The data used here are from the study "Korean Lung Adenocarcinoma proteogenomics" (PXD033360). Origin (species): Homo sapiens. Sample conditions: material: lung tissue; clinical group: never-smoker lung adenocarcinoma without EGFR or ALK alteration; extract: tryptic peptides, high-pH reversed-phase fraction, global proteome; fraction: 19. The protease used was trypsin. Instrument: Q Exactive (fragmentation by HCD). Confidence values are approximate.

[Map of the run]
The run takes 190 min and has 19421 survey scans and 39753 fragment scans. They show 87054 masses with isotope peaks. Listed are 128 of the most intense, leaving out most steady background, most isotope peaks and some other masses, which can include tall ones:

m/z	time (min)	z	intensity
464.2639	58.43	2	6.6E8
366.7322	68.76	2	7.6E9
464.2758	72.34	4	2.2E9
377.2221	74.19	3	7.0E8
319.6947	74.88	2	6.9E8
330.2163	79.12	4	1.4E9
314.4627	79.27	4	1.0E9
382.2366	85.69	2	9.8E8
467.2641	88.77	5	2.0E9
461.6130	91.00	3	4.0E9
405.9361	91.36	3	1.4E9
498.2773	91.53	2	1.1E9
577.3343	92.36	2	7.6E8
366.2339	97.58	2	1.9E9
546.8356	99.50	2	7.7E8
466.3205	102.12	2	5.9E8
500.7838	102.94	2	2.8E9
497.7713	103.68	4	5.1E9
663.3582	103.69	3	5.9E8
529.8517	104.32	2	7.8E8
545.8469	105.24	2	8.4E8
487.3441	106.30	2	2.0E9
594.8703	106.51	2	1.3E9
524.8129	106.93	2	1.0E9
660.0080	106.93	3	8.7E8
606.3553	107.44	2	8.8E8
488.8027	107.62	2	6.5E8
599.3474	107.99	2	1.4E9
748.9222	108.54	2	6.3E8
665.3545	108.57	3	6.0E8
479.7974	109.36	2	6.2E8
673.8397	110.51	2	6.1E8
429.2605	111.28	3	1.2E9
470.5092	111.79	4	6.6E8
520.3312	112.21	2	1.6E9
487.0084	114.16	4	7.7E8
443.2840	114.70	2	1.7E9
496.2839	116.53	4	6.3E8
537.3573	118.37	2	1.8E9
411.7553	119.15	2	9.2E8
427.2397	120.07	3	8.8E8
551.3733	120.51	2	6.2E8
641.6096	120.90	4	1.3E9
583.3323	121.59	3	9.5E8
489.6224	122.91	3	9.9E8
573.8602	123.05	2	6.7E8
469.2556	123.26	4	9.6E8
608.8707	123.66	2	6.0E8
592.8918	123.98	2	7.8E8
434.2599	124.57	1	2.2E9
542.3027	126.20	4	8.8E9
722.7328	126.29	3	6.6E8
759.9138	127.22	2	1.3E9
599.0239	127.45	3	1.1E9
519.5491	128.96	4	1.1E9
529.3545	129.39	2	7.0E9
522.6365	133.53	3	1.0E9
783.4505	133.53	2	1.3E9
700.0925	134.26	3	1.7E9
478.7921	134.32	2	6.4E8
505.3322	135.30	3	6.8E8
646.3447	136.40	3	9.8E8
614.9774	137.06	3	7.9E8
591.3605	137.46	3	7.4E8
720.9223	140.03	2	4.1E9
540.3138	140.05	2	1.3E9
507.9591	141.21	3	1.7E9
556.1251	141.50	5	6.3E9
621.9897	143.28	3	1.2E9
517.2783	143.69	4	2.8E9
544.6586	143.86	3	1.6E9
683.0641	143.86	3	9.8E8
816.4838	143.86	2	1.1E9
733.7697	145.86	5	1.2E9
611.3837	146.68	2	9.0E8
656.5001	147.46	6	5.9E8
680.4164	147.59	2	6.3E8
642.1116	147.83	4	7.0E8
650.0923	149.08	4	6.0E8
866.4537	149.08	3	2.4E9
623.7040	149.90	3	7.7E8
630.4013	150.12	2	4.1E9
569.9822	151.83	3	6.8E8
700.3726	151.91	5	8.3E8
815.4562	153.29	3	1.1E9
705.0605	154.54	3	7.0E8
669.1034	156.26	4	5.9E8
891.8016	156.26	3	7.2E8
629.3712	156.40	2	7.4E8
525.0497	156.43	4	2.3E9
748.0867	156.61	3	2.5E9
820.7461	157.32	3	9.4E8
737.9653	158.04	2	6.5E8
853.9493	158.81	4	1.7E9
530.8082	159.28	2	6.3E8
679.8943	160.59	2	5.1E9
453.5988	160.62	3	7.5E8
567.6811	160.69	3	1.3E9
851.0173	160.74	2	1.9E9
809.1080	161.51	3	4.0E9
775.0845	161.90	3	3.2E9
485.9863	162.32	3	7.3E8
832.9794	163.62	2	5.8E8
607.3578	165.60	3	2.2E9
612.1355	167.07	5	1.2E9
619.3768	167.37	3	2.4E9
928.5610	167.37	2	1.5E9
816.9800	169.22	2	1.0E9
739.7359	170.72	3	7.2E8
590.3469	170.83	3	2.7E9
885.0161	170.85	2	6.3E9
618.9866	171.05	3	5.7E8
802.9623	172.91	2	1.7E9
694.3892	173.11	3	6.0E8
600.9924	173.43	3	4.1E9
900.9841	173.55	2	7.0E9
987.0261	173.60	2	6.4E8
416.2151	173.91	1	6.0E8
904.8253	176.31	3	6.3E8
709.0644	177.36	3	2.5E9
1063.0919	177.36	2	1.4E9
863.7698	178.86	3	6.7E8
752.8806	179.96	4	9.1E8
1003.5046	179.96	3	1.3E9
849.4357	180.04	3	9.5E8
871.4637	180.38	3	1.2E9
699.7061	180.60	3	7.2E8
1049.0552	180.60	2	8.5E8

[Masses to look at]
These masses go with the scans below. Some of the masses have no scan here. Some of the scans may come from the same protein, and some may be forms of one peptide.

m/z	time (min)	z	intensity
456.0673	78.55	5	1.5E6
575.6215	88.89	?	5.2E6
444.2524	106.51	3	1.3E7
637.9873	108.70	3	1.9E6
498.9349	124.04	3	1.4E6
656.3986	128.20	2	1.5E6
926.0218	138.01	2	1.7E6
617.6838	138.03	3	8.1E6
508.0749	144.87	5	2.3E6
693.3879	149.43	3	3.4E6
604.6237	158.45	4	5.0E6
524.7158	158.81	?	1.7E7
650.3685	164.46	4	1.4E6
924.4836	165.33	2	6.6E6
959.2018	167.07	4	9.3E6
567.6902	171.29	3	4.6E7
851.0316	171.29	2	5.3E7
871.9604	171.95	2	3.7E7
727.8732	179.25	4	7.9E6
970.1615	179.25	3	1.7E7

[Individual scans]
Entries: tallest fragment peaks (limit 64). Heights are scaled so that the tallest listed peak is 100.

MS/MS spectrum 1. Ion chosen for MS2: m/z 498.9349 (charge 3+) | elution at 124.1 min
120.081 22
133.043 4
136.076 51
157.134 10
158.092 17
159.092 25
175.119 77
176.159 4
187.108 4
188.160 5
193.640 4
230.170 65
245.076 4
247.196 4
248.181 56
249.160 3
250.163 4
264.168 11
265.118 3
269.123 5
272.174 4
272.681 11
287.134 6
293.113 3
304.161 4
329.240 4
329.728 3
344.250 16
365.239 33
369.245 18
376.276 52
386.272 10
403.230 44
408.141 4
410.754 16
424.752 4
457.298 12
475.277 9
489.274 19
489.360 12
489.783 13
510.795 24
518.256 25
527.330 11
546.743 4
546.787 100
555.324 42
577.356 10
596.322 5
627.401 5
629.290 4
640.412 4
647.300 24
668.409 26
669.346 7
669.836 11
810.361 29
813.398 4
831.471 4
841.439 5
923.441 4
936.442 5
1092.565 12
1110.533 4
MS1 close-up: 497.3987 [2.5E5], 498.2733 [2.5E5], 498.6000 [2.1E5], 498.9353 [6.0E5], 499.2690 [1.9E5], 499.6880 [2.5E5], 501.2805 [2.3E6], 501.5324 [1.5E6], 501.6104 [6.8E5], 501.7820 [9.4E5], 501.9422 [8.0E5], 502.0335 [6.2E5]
Peak identities: 136.076 imm. Y, 158.092 y1-NH3, 159.092 imm. W, 175.119 y1, 193.640 b1++, 230.170 intact tag, 245.076 internal ED, 265.118 internal YE-CO, 287.134 y2-NH3, 293.113 internal YE, 304.161 y2, 386.272 b1, 403.230 y3, 408.141 internal YED, 424.752 b4++, 489.274 b5++, 518.256 y4, 546.787 b6++, 555.324 b2-NH3, 596.322 b7++, 629.290 y5-H2O, 647.300 y5, 668.409 b3-NH3, 810.361 y6, 831.471 b4-NH3, 923.441 y7, 1092.565 b6
Potential peptides:
* [TMT6plex]-RWIYEDVER (confidence 0.99)
Source protein: Calumenin (CALU, O43852)

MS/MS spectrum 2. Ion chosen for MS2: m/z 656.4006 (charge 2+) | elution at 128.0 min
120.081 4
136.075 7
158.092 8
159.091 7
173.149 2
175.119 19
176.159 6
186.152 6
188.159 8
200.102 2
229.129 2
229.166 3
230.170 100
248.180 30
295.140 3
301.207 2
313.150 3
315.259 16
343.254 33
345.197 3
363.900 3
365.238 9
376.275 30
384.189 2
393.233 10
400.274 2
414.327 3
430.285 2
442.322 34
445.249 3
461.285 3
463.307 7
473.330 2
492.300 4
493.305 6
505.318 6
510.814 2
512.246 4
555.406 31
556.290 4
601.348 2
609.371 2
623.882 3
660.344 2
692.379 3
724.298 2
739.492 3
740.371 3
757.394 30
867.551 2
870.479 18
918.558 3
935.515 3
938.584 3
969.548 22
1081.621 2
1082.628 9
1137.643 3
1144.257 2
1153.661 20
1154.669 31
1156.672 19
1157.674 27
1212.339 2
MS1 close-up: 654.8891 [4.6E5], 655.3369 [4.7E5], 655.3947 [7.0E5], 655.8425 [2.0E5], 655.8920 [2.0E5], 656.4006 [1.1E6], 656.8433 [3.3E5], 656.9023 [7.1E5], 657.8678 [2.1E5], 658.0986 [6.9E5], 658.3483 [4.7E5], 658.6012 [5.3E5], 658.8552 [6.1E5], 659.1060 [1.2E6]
Peak identities: 158.092 y1-NH3, 175.119 y1, 229.129 y2-NH3, 230.170 intact tag, 295.140 internal PSQ-H2O, 313.150 internal PSQ, 315.259 a1, 343.254 b1, 384.189 internal PSQA, 414.327 a2, 442.322 b2, 445.249 y4, 512.246 internal PSQAQ, 555.406 b3, 660.344 y6, 739.492 b5, 740.371 y7-NH3, 757.394 y7, 867.551 b6, 870.479 y8, 938.584 b7, 969.548 y9
Potential peptides:
* [TMT6plex]-LVLPSQAQAR (confidence 0.99)
Source protein: E1A-binding protein p400 (EP400, Q96L91)

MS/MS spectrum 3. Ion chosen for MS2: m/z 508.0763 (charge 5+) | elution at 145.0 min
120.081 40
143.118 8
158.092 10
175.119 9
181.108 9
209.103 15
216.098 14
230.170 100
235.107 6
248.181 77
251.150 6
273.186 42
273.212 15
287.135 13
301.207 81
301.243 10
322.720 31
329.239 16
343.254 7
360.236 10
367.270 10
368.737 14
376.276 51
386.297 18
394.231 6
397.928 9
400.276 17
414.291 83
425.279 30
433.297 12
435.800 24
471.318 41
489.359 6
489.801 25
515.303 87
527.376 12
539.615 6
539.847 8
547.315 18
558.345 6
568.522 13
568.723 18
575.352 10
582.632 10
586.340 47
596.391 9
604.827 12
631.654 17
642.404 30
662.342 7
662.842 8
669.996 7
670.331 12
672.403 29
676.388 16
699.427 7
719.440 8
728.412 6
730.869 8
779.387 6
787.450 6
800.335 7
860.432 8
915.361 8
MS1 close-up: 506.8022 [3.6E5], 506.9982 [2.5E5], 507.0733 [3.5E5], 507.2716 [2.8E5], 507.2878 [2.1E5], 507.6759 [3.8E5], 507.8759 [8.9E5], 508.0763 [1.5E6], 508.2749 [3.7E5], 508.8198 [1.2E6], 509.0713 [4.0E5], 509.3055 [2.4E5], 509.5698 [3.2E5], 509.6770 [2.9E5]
Peak identities: 120.081 imm. F, 230.170 intact tag, 273.212 a1, 301.207 b1, 368.737 y4++, 376.276 y1, 386.297 a2, 414.291 b2, 425.279 y5++, 489.801 y6++, 527.376 b3, 539.615 y11+++, 547.315 y7++, 582.632 y12+++, 604.827 y8++, 631.654 y13+++, 642.404 b4, 662.342 y9++, 662.842 y9++ isotope, 669.996 y14+++, 670.331 y14+++ isotope, 719.440 y4-NH3, 730.869 y10++
Potential peptides:
* [TMT6plex]-ALLDFERHDDDELGFRK[TMT6plex] selected as M+2 (confidence 0.99)
Source protein: Small G protein signaling modulator 3 (SGSM3, Q96HU1)

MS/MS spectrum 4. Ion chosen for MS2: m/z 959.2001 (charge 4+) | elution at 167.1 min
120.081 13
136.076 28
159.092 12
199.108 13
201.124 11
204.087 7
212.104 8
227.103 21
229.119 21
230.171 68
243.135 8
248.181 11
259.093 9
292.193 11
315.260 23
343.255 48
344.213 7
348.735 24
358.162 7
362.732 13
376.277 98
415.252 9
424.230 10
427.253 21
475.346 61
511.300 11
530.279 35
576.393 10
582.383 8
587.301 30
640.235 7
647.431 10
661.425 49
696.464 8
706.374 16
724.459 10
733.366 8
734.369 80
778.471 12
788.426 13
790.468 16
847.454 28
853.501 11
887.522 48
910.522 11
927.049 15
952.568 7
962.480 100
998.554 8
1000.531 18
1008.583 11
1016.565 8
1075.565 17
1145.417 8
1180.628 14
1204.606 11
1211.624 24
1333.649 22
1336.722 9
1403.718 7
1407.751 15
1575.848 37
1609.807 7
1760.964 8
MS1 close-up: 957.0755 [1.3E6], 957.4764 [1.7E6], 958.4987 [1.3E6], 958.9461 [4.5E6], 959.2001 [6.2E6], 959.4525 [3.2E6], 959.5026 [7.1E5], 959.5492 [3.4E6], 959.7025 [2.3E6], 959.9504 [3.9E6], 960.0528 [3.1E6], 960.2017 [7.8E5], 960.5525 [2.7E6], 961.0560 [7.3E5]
Peak identities: 120.081 imm. F, 136.076 imm. Y, 159.092 imm. W, 199.108 internal EP-CO, 201.124 internal ID-CO, 227.103 internal EP, 229.119 internal ID, 230.171 intact tag, 243.135 internal LE, 259.093 internal EE, 344.213 b1, 358.162 internal DLE, 376.277 y1, 415.252 b2, 475.346 y2, 530.279 b3, 587.301 b4, 661.425 y3, 706.374 a5, 734.369 b5, 790.468 y4, 847.454 b6, 887.522 y5, 962.480 b7, 998.554 y6-H2O, 1016.565 y6, 1075.565 b8, 1204.606 b9, 1333.649 b10, 1609.807 b12
Potential peptides:
* [TMT6plex]-NADGFIDLEEYIGDM[Oxidation]YSHDGNTDEPEWVK[TMT6plex] (confidence 0.90)
Source protein: Calumenin (CALU, O43852)

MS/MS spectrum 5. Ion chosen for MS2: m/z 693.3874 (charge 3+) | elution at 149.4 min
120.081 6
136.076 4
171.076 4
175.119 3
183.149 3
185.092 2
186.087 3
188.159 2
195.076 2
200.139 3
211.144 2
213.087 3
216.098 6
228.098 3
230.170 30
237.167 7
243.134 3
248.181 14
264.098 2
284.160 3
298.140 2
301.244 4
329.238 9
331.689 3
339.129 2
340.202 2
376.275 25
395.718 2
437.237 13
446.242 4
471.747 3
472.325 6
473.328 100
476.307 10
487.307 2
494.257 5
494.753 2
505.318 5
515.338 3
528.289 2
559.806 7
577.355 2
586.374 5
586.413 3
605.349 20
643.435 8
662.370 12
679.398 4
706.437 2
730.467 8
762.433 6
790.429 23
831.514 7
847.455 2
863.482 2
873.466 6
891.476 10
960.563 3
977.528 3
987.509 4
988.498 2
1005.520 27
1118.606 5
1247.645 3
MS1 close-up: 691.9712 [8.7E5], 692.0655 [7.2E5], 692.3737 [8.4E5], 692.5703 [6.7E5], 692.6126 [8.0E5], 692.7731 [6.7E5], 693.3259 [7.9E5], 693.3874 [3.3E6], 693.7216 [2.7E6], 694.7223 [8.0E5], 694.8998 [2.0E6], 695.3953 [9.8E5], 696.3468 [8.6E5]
Peak identities: 120.081 imm. F, 183.149 internal LP-CO, 186.087 internal GQ, 211.144 internal LP, 216.098 internal TN, 230.170 intact tag, 237.167 y2++, 243.134 internal IE, 301.244 a1, 329.238 b1, 376.275 y1, 473.328 y2, 476.307 b2, 577.355 a3, 586.413 y3, 605.349 b3, 643.435 y4, 662.370 b4, 730.467 y5, 762.433 a5, 790.429 b5, 831.514 y6, 863.482 a6, 873.466 b6-H2O, 891.476 b6, 960.563 y7, 977.528 a7, 987.509 b7-H2O, 988.498 b7-NH3, 1005.520 b7, 1118.606 b8, 1247.645 b9
Potential peptides:
* [TMT6plex]-VFEGQTNIETSGLPK[TMT6plex] (confidence 0.99)
Source protein: SH3 domain-containing protein 19 (SH3D19, Q5HYK7)

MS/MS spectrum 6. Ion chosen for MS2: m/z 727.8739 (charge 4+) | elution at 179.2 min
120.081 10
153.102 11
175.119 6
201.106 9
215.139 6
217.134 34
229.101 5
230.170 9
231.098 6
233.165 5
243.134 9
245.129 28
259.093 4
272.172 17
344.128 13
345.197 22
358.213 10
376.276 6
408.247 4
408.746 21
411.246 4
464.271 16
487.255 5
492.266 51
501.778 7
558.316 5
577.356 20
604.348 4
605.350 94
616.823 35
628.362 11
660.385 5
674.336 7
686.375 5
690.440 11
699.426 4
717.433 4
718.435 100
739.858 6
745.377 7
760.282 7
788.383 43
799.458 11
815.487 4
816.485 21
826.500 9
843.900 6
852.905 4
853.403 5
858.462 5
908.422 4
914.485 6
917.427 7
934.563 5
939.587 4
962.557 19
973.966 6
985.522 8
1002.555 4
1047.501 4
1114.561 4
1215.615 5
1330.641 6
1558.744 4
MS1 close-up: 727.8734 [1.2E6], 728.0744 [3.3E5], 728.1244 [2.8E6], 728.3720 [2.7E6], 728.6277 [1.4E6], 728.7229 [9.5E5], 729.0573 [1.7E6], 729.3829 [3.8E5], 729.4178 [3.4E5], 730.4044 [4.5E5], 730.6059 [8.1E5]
Peak identities: 120.081 imm. F, 175.119 y1, 201.106 internal PM-CO, 215.139 internal LE-CO, 217.134 internal PF-CO, 229.101 internal PM, 230.170 intact tag, 231.098 internal TE, 243.134 internal LE, 245.129 internal PF, 259.093 internal EE, 272.172 y2, 344.128 internal PMD, 345.197 b1, 358.213 internal LPF, 408.746 y6++, 411.246 y3-NH3, 464.271 a2, 487.255 internal PFLE, 492.266 b2, 501.778 y8++, 558.316 y4-NH3, 577.356 a3, 605.350 b3, 616.823 y10++, 674.336 y11++, 686.375 y5-NH3, 690.440 a4, 718.435 b4, 739.858 y12++, 788.383 y13++, 799.458 y6-NH3, 815.487 b5, 816.485 y6, 843.900 y14-H2O++, 852.905 y14++, 853.403 y14++ isotope, 908.422 y15-H2O++, 914.485 y7-NH3, 917.427 y15++, 934.563 a6, 962.557 b6, 973.966 y16++, 985.522 y8-NH3, 1002.555 y8, 1047.501 y17++, 1114.561 y9-NH3, 1215.615 y10-NH3, 1330.641 y11-NH3, 1558.744 y13-NH3
Potential peptides:
* [TMT6plex]-DFLLPFLEEPMDTEADLQFRPR (confidence 0.99)
Source protein: 26S proteasome non-ATPase regulatory subunit 3 (PSMD3, O43242)

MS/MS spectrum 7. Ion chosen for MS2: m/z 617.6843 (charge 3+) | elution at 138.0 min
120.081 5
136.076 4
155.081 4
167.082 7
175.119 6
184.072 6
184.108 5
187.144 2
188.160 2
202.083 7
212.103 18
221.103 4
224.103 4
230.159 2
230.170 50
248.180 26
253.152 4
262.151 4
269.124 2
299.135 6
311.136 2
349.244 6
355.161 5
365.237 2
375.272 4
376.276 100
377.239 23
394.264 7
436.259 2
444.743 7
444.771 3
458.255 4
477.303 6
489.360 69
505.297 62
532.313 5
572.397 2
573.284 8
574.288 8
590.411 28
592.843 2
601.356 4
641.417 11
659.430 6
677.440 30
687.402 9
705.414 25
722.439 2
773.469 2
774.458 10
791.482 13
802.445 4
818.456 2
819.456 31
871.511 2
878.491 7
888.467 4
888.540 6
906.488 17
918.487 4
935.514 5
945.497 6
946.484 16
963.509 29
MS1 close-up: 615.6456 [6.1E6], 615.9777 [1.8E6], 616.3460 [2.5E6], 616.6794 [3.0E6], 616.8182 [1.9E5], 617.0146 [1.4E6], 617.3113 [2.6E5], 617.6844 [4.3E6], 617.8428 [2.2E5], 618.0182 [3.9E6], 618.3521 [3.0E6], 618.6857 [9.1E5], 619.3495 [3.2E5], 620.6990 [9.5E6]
Peak identities: 120.081 imm. F, 155.081 internal GP, 184.072 internal SN-H2O, 184.108 internal PN-CO, 202.083 internal SN, 212.103 internal PN, 230.170 intact tag, 269.124 internal GPN, 299.135 internal PNS, 349.244 a1, 376.276 y1, 377.239 b1, 436.259 y6-NH3++, 444.771 y6++, 477.303 a2, 489.360 y2, 505.297 b2, 572.397 y3-H2O, 590.411 y3, 601.356 b3-NH3, 659.430 y4-H2O, 677.440 y4, 687.402 b4-H2O, 705.414 b4, 773.469 y5-H2O, 774.458 y5-NH3, 791.482 y5, 819.456 b5, 871.511 y6-NH3, 878.491 a6, 888.540 y6, 906.488 b6, 935.514 a7, 945.497 b7-H2O, 946.484 b7-NH3, 963.509 b7
Potential peptides:
* [TMT6plex]-FQLSNSGPNSTIK[TMT6plex] (confidence 0.99)
Source protein: Extended synaptotagmin-2 (ESYT2, A0FGR8)

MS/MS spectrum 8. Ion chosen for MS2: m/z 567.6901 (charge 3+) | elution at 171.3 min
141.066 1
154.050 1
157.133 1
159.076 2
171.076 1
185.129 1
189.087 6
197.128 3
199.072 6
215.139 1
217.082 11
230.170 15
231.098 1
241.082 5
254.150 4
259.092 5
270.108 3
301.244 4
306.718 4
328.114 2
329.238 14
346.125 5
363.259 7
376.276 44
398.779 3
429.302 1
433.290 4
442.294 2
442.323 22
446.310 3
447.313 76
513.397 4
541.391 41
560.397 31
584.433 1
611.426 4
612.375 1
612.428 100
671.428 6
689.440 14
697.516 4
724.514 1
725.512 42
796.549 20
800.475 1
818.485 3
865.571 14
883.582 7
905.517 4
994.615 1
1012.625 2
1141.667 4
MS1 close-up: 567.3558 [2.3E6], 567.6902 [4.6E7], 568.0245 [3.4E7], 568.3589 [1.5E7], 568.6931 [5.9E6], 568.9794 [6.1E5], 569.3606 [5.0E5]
Peak identities: 141.066 internal AS-H2O, 157.133 internal AL-CO, 159.076 internal AS, 185.129 internal AL, 189.087 internal SE-CO, 199.072 internal SE-H2O, 217.082 internal SE, 230.170 intact tag, 231.098 internal EE-CO, 241.082 internal EE-H2O, 259.092 internal EE, 301.244 a1, 328.114 internal SEE-H2O, 329.238 b1, 346.125 internal SEE, 376.276 y1, 429.302 y2-H2O, 442.323 b2, 447.313 y2, 513.397 a3, 541.391 b3, 560.397 y3, 584.433 a4, 612.428 b4, 671.428 y4-H2O, 689.440 y4, 697.516 a5, 725.512 b5, 796.549 b6, 800.475 y5-H2O, 818.485 y5, 865.571 b7-H2O, 883.582 b7, 905.517 y6, 994.615 b8-H2O, 1012.625 b8, 1141.667 b9
Potential peptides:
* [TMT6plex]-VLVALASEELAK[TMT6plex] (confidence 0.99)
Source protein: Extended synaptotagmin-2 (ESYT2, A0FGR8)

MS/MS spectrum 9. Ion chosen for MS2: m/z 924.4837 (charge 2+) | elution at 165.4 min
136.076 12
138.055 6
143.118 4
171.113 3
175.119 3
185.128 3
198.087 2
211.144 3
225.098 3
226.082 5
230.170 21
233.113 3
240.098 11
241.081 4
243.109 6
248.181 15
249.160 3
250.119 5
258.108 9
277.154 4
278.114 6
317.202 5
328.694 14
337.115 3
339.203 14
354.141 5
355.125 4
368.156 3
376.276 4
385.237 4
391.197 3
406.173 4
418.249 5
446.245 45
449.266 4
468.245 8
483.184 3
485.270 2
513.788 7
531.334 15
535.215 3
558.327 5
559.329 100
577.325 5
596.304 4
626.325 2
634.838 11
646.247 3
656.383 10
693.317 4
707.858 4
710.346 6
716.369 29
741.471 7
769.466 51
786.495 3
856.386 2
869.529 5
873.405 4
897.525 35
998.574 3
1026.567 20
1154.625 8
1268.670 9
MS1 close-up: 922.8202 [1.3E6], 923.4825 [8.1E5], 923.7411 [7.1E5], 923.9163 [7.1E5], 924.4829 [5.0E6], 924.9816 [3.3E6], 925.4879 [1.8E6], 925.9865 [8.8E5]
Peak identities: 136.076 imm. Y, 143.118 internal AV-CO, 171.113 internal AV, 185.128 internal LA, 211.144 internal IP, 230.170 intact tag, 233.113 y2, 240.098 internal QE-H2O, 243.109 internal QN, 249.160 internal YL-CO, 250.119 internal NY-CO, 258.108 internal QE, 277.154 internal YL, 278.114 internal NY, 317.202 b1, 339.203 internal PLQ, 391.197 internal NYL, 406.173 internal QNY, 418.249 a2, 446.245 b2, 468.245 internal PLQE, 531.334 a3, 535.215 internal EQNY, 559.329 b3, 596.304 internal PLQEQ, 656.383 b4, 710.346 internal PLQEQN, 741.471 a5, 769.466 b5, 869.529 a6, 897.525 b6, 998.574 a7, 1026.567 b7, 1154.625 b8, 1268.670 b9
Potential peptides:
* [TMT6plex]-SEIPLQEQNYLAVD (confidence 0.99)
Source protein: Protein NOXP20 (FAM114A1, Q8IWE2)

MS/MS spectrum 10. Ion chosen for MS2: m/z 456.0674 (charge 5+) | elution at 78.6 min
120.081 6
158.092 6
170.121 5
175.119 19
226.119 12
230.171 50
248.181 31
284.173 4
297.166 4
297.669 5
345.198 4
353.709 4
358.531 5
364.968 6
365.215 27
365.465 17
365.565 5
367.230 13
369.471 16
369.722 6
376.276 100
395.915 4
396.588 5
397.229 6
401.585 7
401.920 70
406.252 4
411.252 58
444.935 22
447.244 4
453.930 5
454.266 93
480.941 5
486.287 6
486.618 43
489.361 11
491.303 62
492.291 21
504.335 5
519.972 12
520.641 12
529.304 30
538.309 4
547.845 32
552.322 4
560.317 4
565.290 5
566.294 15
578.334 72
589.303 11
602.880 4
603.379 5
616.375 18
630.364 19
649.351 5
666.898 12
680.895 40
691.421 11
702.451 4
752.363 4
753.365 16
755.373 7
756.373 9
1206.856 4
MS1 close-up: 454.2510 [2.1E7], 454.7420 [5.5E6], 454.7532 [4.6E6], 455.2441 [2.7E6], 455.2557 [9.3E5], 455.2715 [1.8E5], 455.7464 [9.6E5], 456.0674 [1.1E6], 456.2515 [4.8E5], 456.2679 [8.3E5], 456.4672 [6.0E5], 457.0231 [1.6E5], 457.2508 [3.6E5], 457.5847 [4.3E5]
Peak identities: 226.119 internal PQ, 230.171 intact tag, 365.565 b5+++, 376.276 y1, 411.252 b6+++, 454.266 b7+++, 486.618 b8+++, 491.303 y2, 529.304 b9+++, 547.845 b5++, 578.334 y3, 616.375 b6++, 680.895 b7++, 691.421 y4, 702.451 b2
Potential peptides:
* [TMT6plex]-K[TMT6plex]DRVHHEPQLSDK[TMT6plex] (confidence 0.98)
Source protein: Calumenin (CALU, O43852)

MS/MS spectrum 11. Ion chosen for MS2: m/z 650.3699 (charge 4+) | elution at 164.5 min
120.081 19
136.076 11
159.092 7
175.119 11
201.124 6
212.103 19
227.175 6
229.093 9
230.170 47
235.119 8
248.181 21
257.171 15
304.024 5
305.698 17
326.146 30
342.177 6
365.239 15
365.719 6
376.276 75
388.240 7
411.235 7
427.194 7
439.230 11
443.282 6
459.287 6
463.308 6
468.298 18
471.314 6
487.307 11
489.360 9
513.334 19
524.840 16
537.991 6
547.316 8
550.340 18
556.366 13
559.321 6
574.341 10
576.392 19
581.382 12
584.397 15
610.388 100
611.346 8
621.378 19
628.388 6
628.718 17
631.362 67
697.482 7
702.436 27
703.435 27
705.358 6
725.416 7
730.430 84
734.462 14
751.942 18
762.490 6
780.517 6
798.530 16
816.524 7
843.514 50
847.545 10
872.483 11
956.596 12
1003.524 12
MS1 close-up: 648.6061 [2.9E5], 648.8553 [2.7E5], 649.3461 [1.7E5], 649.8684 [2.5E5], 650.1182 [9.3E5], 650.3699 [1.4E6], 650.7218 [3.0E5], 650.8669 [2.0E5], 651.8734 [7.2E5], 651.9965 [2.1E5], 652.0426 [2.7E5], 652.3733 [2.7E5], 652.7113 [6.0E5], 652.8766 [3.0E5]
Peak identities: 120.081 imm. F, 201.124 internal TV, 212.103 internal PN, 227.175 internal LL, 229.093 internal NN, 230.170 intact tag, 235.119 internal PH, 257.171 y2++, 305.698 y3++, 326.146 internal PNN, 342.177 internal NNI, 376.276 y1, 388.240 b2, 427.194 internal TPNN, 439.230 internal PNNI, 487.307 b3, 513.334 y2, 574.341 b4, 610.388 y3, 631.362 b5, 702.436 a6, 703.435 a6 isotope, 725.416 y4, 730.430 b6, 843.514 b7, 872.483 y5, 956.596 b8, 1003.524 y6
Potential peptides:
* [TMT6plex]-GTVSGVLLVTPNNIMFDPHK[TMT6plex] selected as M+1 (confidence 0.98)
Source protein: Oxidation resistance protein 1 (OXR1, Q8N573)

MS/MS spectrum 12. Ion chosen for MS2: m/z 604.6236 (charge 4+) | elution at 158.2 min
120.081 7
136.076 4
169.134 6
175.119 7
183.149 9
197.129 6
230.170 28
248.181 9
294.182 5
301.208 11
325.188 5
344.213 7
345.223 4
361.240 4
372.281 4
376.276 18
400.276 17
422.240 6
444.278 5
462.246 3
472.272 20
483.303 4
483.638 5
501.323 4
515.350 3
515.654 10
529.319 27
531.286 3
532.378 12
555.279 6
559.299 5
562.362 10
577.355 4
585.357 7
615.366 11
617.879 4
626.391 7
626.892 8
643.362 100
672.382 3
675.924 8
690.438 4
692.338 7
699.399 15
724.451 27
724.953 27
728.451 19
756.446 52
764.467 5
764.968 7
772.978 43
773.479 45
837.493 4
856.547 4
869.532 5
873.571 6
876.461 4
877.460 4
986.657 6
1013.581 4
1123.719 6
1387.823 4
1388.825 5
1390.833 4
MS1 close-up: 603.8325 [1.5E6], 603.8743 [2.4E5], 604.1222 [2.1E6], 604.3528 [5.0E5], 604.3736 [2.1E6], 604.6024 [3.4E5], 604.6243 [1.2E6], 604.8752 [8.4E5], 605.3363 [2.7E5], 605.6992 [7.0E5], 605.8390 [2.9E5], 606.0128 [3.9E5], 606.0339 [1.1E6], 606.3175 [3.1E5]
Peak identities: 169.134 internal PV-CO, 197.129 internal PV, 230.170 intact tag, 294.182 internal PPV, 301.208 b1, 325.188 internal PVQ, 372.281 a2, 376.276 y1, 400.276 b2, 422.240 internal PPVQ, 462.246 internal PVQH, 483.303 y10+++, 483.638 y10+++ isotope, 501.323 a3, 515.350 y2-NH3, 515.654 y11+++, 529.319 b3, 532.378 y2, 559.299 internal PPVQH, 562.362 y7++, 615.366 a4, 617.879 y8-NH3++, 626.391 y8++, 626.892 y8++ isotope, 643.362 b4, 672.382 internal PPVQHI, 675.924 y9++, 724.451 y10++, 724.953 y10++ isotope, 728.451 a5, 756.446 b5, 764.467 y11-NH3++, 764.968 y11-NH3++ isotope, 772.978 y11++, 773.479 y11++ isotope, 856.547 y5-NH3, 869.532 b6, 873.571 y5, 986.657 y6, 1123.719 y7
Potential peptides:
* [TMT6plex]-AVENLIPPVQHILLDRK[TMT6plex] selected as M+2 (confidence 0.99)
Source protein: WD repeat-containing protein 7 (WDR7, Q9Y4E6)

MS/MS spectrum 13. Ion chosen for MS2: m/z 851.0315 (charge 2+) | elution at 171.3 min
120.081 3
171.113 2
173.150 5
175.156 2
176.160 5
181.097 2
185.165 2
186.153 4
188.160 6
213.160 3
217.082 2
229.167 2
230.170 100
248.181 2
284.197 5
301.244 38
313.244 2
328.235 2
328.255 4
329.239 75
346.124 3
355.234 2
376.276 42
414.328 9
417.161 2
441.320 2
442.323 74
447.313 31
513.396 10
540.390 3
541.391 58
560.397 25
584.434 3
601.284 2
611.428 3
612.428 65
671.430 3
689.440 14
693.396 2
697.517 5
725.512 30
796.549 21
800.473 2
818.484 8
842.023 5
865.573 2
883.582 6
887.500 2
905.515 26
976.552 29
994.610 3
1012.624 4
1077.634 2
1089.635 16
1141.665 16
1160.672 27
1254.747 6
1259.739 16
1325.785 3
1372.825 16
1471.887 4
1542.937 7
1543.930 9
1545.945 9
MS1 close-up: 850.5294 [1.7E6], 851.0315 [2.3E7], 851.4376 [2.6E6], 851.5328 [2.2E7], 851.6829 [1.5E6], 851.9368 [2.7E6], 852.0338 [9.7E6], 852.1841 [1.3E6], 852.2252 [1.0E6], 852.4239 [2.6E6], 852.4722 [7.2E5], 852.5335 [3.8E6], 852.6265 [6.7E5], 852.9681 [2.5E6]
The same neutral mass as scan 8, at another charge and at about the same time. Shared peaks include that scan's b8, b9, y1, y2, y3, y4, y5 and y6.
Peak identities: 171.113 internal VA, 185.165 internal LV-CO, 213.160 internal LV, 217.082 internal SE, 230.170 intact tag, 284.197 internal LVA, 301.244 a1, 329.239 b1, 346.124 internal SEE, 355.234 internal VALA, 376.276 y1, 414.328 a2, 417.161 internal ASEE, 442.323 b2, 447.313 y2, 513.396 a3, 541.391 b3, 560.397 y3, 584.434 a4, 612.428 b4, 671.430 y4-H2O, 689.440 y4, 697.517 a5, 725.512 b5, 796.549 b6, 800.473 y5-H2O, 818.484 y5, 842.023 prec-H2O++, 865.573 b7-H2O, 883.582 b7, 887.500 y6-H2O, 905.515 y6, 976.552 y7, 994.610 b8-H2O, 1012.624 b8, 1089.635 y8, 1141.665 b9, 1160.672 y9, 1254.747 b10, 1259.739 y10, 1325.785 b11, 1372.825 y11
Potential peptides:
* [TMT6plex]-VLVALASEELAK[TMT6plex] (confidence 0.99)
Source protein: Extended synaptotagmin-2 (ESYT2, A0FGR8)

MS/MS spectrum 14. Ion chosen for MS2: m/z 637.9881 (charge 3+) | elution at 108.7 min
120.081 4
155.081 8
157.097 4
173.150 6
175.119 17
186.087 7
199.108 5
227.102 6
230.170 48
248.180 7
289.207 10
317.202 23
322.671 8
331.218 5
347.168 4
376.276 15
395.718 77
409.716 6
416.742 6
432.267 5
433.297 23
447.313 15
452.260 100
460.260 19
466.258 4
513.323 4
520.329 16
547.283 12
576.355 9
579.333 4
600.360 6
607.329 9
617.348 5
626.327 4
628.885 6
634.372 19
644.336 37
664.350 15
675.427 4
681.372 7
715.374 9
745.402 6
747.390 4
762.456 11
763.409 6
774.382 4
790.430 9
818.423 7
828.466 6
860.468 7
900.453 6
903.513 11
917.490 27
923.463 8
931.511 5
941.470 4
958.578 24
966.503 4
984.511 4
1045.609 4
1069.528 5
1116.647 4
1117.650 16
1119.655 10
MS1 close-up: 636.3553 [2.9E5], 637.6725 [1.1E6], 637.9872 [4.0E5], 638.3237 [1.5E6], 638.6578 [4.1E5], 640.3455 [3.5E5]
Peak identities: 175.119 y1, 322.671 y6++, 347.168 y3, 547.283 y5, 626.327 y6-H2O, 644.336 y6, 715.374 y7, 900.453 y9, 923.463 b8-H2O, 941.470 b8, 1069.528 b10
Potential peptides:
* EELNRELGAGQAPSLGDR (confidence 0.99)
Source protein: Cytochrome P450 2S1 (CYP2S1, Q96SQ9)

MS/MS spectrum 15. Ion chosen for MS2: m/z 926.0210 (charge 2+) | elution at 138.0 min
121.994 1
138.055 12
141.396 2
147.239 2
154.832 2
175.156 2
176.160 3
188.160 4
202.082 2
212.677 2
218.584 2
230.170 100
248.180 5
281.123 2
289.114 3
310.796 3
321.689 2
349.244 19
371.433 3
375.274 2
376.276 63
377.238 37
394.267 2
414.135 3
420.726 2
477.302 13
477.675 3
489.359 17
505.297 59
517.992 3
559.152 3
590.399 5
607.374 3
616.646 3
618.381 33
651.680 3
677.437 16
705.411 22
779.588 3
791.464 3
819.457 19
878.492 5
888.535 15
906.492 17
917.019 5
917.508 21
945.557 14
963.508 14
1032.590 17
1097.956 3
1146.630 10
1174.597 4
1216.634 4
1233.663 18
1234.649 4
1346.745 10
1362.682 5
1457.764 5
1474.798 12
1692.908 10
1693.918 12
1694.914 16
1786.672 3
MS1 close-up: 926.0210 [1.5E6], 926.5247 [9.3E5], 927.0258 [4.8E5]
Same neutral mass as scan 7, at another charge and at about the same time. Shared peaks include scan 7's b4, b5, b6, b7, y1, y2, y4 and y6.
Peak identities: 202.082 internal SN, 230.170 intact tag, 289.114 internal SNS, 349.244 a1, 376.276 y1, 377.238 b1, 477.302 a2, 489.359 y2, 505.297 b2, 618.381 b3, 677.437 y4, 705.411 b4, 791.464 a5, 819.457 b5, 878.492 a6, 888.535 y6, 906.492 b6, 917.019 prec-H2O++, 917.508 prec-NH3++, 945.557 y7, 963.508 b7, 1032.590 y8, 1146.630 y9, 1174.597 b9, 1216.634 y10-NH3, 1233.663 y10, 1346.745 y11, 1362.682 b11, 1457.764 b12-H2O, 1474.798 y12
Potential peptides:
* [TMT6plex]-FQLSNSGPNSTIK[TMT6plex] (confidence 0.99)
Source protein: Extended synaptotagmin-2 (ESYT2, A0FGR8)

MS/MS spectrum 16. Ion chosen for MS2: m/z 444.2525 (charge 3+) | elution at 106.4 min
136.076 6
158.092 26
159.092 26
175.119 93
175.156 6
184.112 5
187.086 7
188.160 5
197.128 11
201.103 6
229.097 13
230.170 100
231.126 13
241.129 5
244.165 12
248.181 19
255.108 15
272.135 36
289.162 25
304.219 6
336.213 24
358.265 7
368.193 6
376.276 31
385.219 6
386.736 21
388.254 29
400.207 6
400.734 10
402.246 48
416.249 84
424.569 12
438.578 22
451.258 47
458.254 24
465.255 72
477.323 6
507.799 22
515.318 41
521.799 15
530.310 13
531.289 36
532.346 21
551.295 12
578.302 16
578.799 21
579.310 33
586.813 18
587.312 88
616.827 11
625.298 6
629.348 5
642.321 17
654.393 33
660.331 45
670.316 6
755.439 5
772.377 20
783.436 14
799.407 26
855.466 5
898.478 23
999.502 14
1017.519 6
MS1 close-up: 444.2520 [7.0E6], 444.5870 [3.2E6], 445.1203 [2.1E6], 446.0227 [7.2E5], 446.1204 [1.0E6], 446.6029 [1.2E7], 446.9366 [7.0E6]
Peak identities: 158.092 y1-NH3, 159.092 imm. W, 175.119 y1, 230.170 intact tag, 272.135 y2-NH3, 289.162 y2, 336.213 b3++, 385.219 y3-NH3, 388.254 a1, 400.207 y6-NH3++, 400.734 b4++, 402.246 y3, 416.249 b1, 438.578 prec-NH3+++, 458.254 y7++, 465.255 b5++, 515.318 b2, 521.799 b6++, 531.289 y4, 642.321 y5-H2O, 654.393 b3-NH3, 660.331 y5, 783.436 b4-NH3, 799.407 y6-NH3, 898.478 y7-NH3
Potential peptides:
* [TMT6plex]-WVREELNR (confidence 0.99)
Source protein: Cytochrome P450 2S1 (CYP2S1, Q96SQ9)

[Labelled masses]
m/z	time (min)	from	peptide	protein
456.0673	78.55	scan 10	[TMT6plex]-K[TMT6plex]DRVHHEPQLSDK[TMT6plex]	CALU
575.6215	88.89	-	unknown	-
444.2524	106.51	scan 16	[TMT6plex]-WVREELNR	CYP2S1
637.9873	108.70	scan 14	EELNRELGAGQAPSLGDR	CYP2S1
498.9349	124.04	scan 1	[TMT6plex]-RWIYEDVER	CALU
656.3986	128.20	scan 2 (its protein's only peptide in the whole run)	[TMT6plex]-LVLPSQAQAR	EP400 (rests on one peptide)
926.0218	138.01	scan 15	[TMT6plex]-FQLSNSGPNSTIK[TMT6plex]	ESYT2
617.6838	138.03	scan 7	[TMT6plex]-FQLSNSGPNSTIK[TMT6plex]	ESYT2
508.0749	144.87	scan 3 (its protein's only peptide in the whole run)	[TMT6plex]-ALLDFERHDDDELGFRK[TMT6plex] selected as M+2	SGSM3 (rests on one peptide)
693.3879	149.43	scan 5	[TMT6plex]-VFEGQTNIETSGLPK[TMT6plex]	SH3D19
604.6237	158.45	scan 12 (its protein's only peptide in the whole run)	[TMT6plex]-AVENLIPPVQHILLDRK[TMT6plex] selected as M+2	WDR7 (rests on one peptide)
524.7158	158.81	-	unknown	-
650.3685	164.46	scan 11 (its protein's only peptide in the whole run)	[TMT6plex]-GTVSGVLLVTPNNIMFDPHK[TMT6plex] selected as M+1	OXR1 (rests on one peptide)
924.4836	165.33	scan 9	[TMT6plex]-SEIPLQEQNYLAVD	FAM114A1
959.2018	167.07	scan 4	[TMT6plex]-NADGFIDLEEYIGDM[Oxidation]YSHDGNTDEPEWVK[TMT6plex]	CALU
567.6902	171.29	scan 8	[TMT6plex]-VLVALASEELAK[TMT6plex]	ESYT2
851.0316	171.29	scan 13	[TMT6plex]-VLVALASEELAK[TMT6plex]	ESYT2
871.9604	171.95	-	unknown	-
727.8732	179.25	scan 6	[TMT6plex]-DFLLPFLEEPMDTEADLQFRPR	PSMD3
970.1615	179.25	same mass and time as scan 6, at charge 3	[TMT6plex]-DFLLPFLEEPMDTEADLQFRPR	PSMD3

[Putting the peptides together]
- Scans 1, 4 and 10: 3 peptides of Calumenin (CALU, O43852). These scans cover residues 25-37, 103-111 and 203-231 of its 315 residues.
- Scans 7, 8, 13 and 15: 2 peptides of Extended synaptotagmin-2 (ESYT2, A0FGR8). These scans cover residues 635-647 and 891-902 of its 921 residues.
- Scans 14 and 16: 2 peptides of Cytochrome P450 2S1 (CYP2S1, Q96SQ9). These scans cover residues 327-347 of its 504 residues.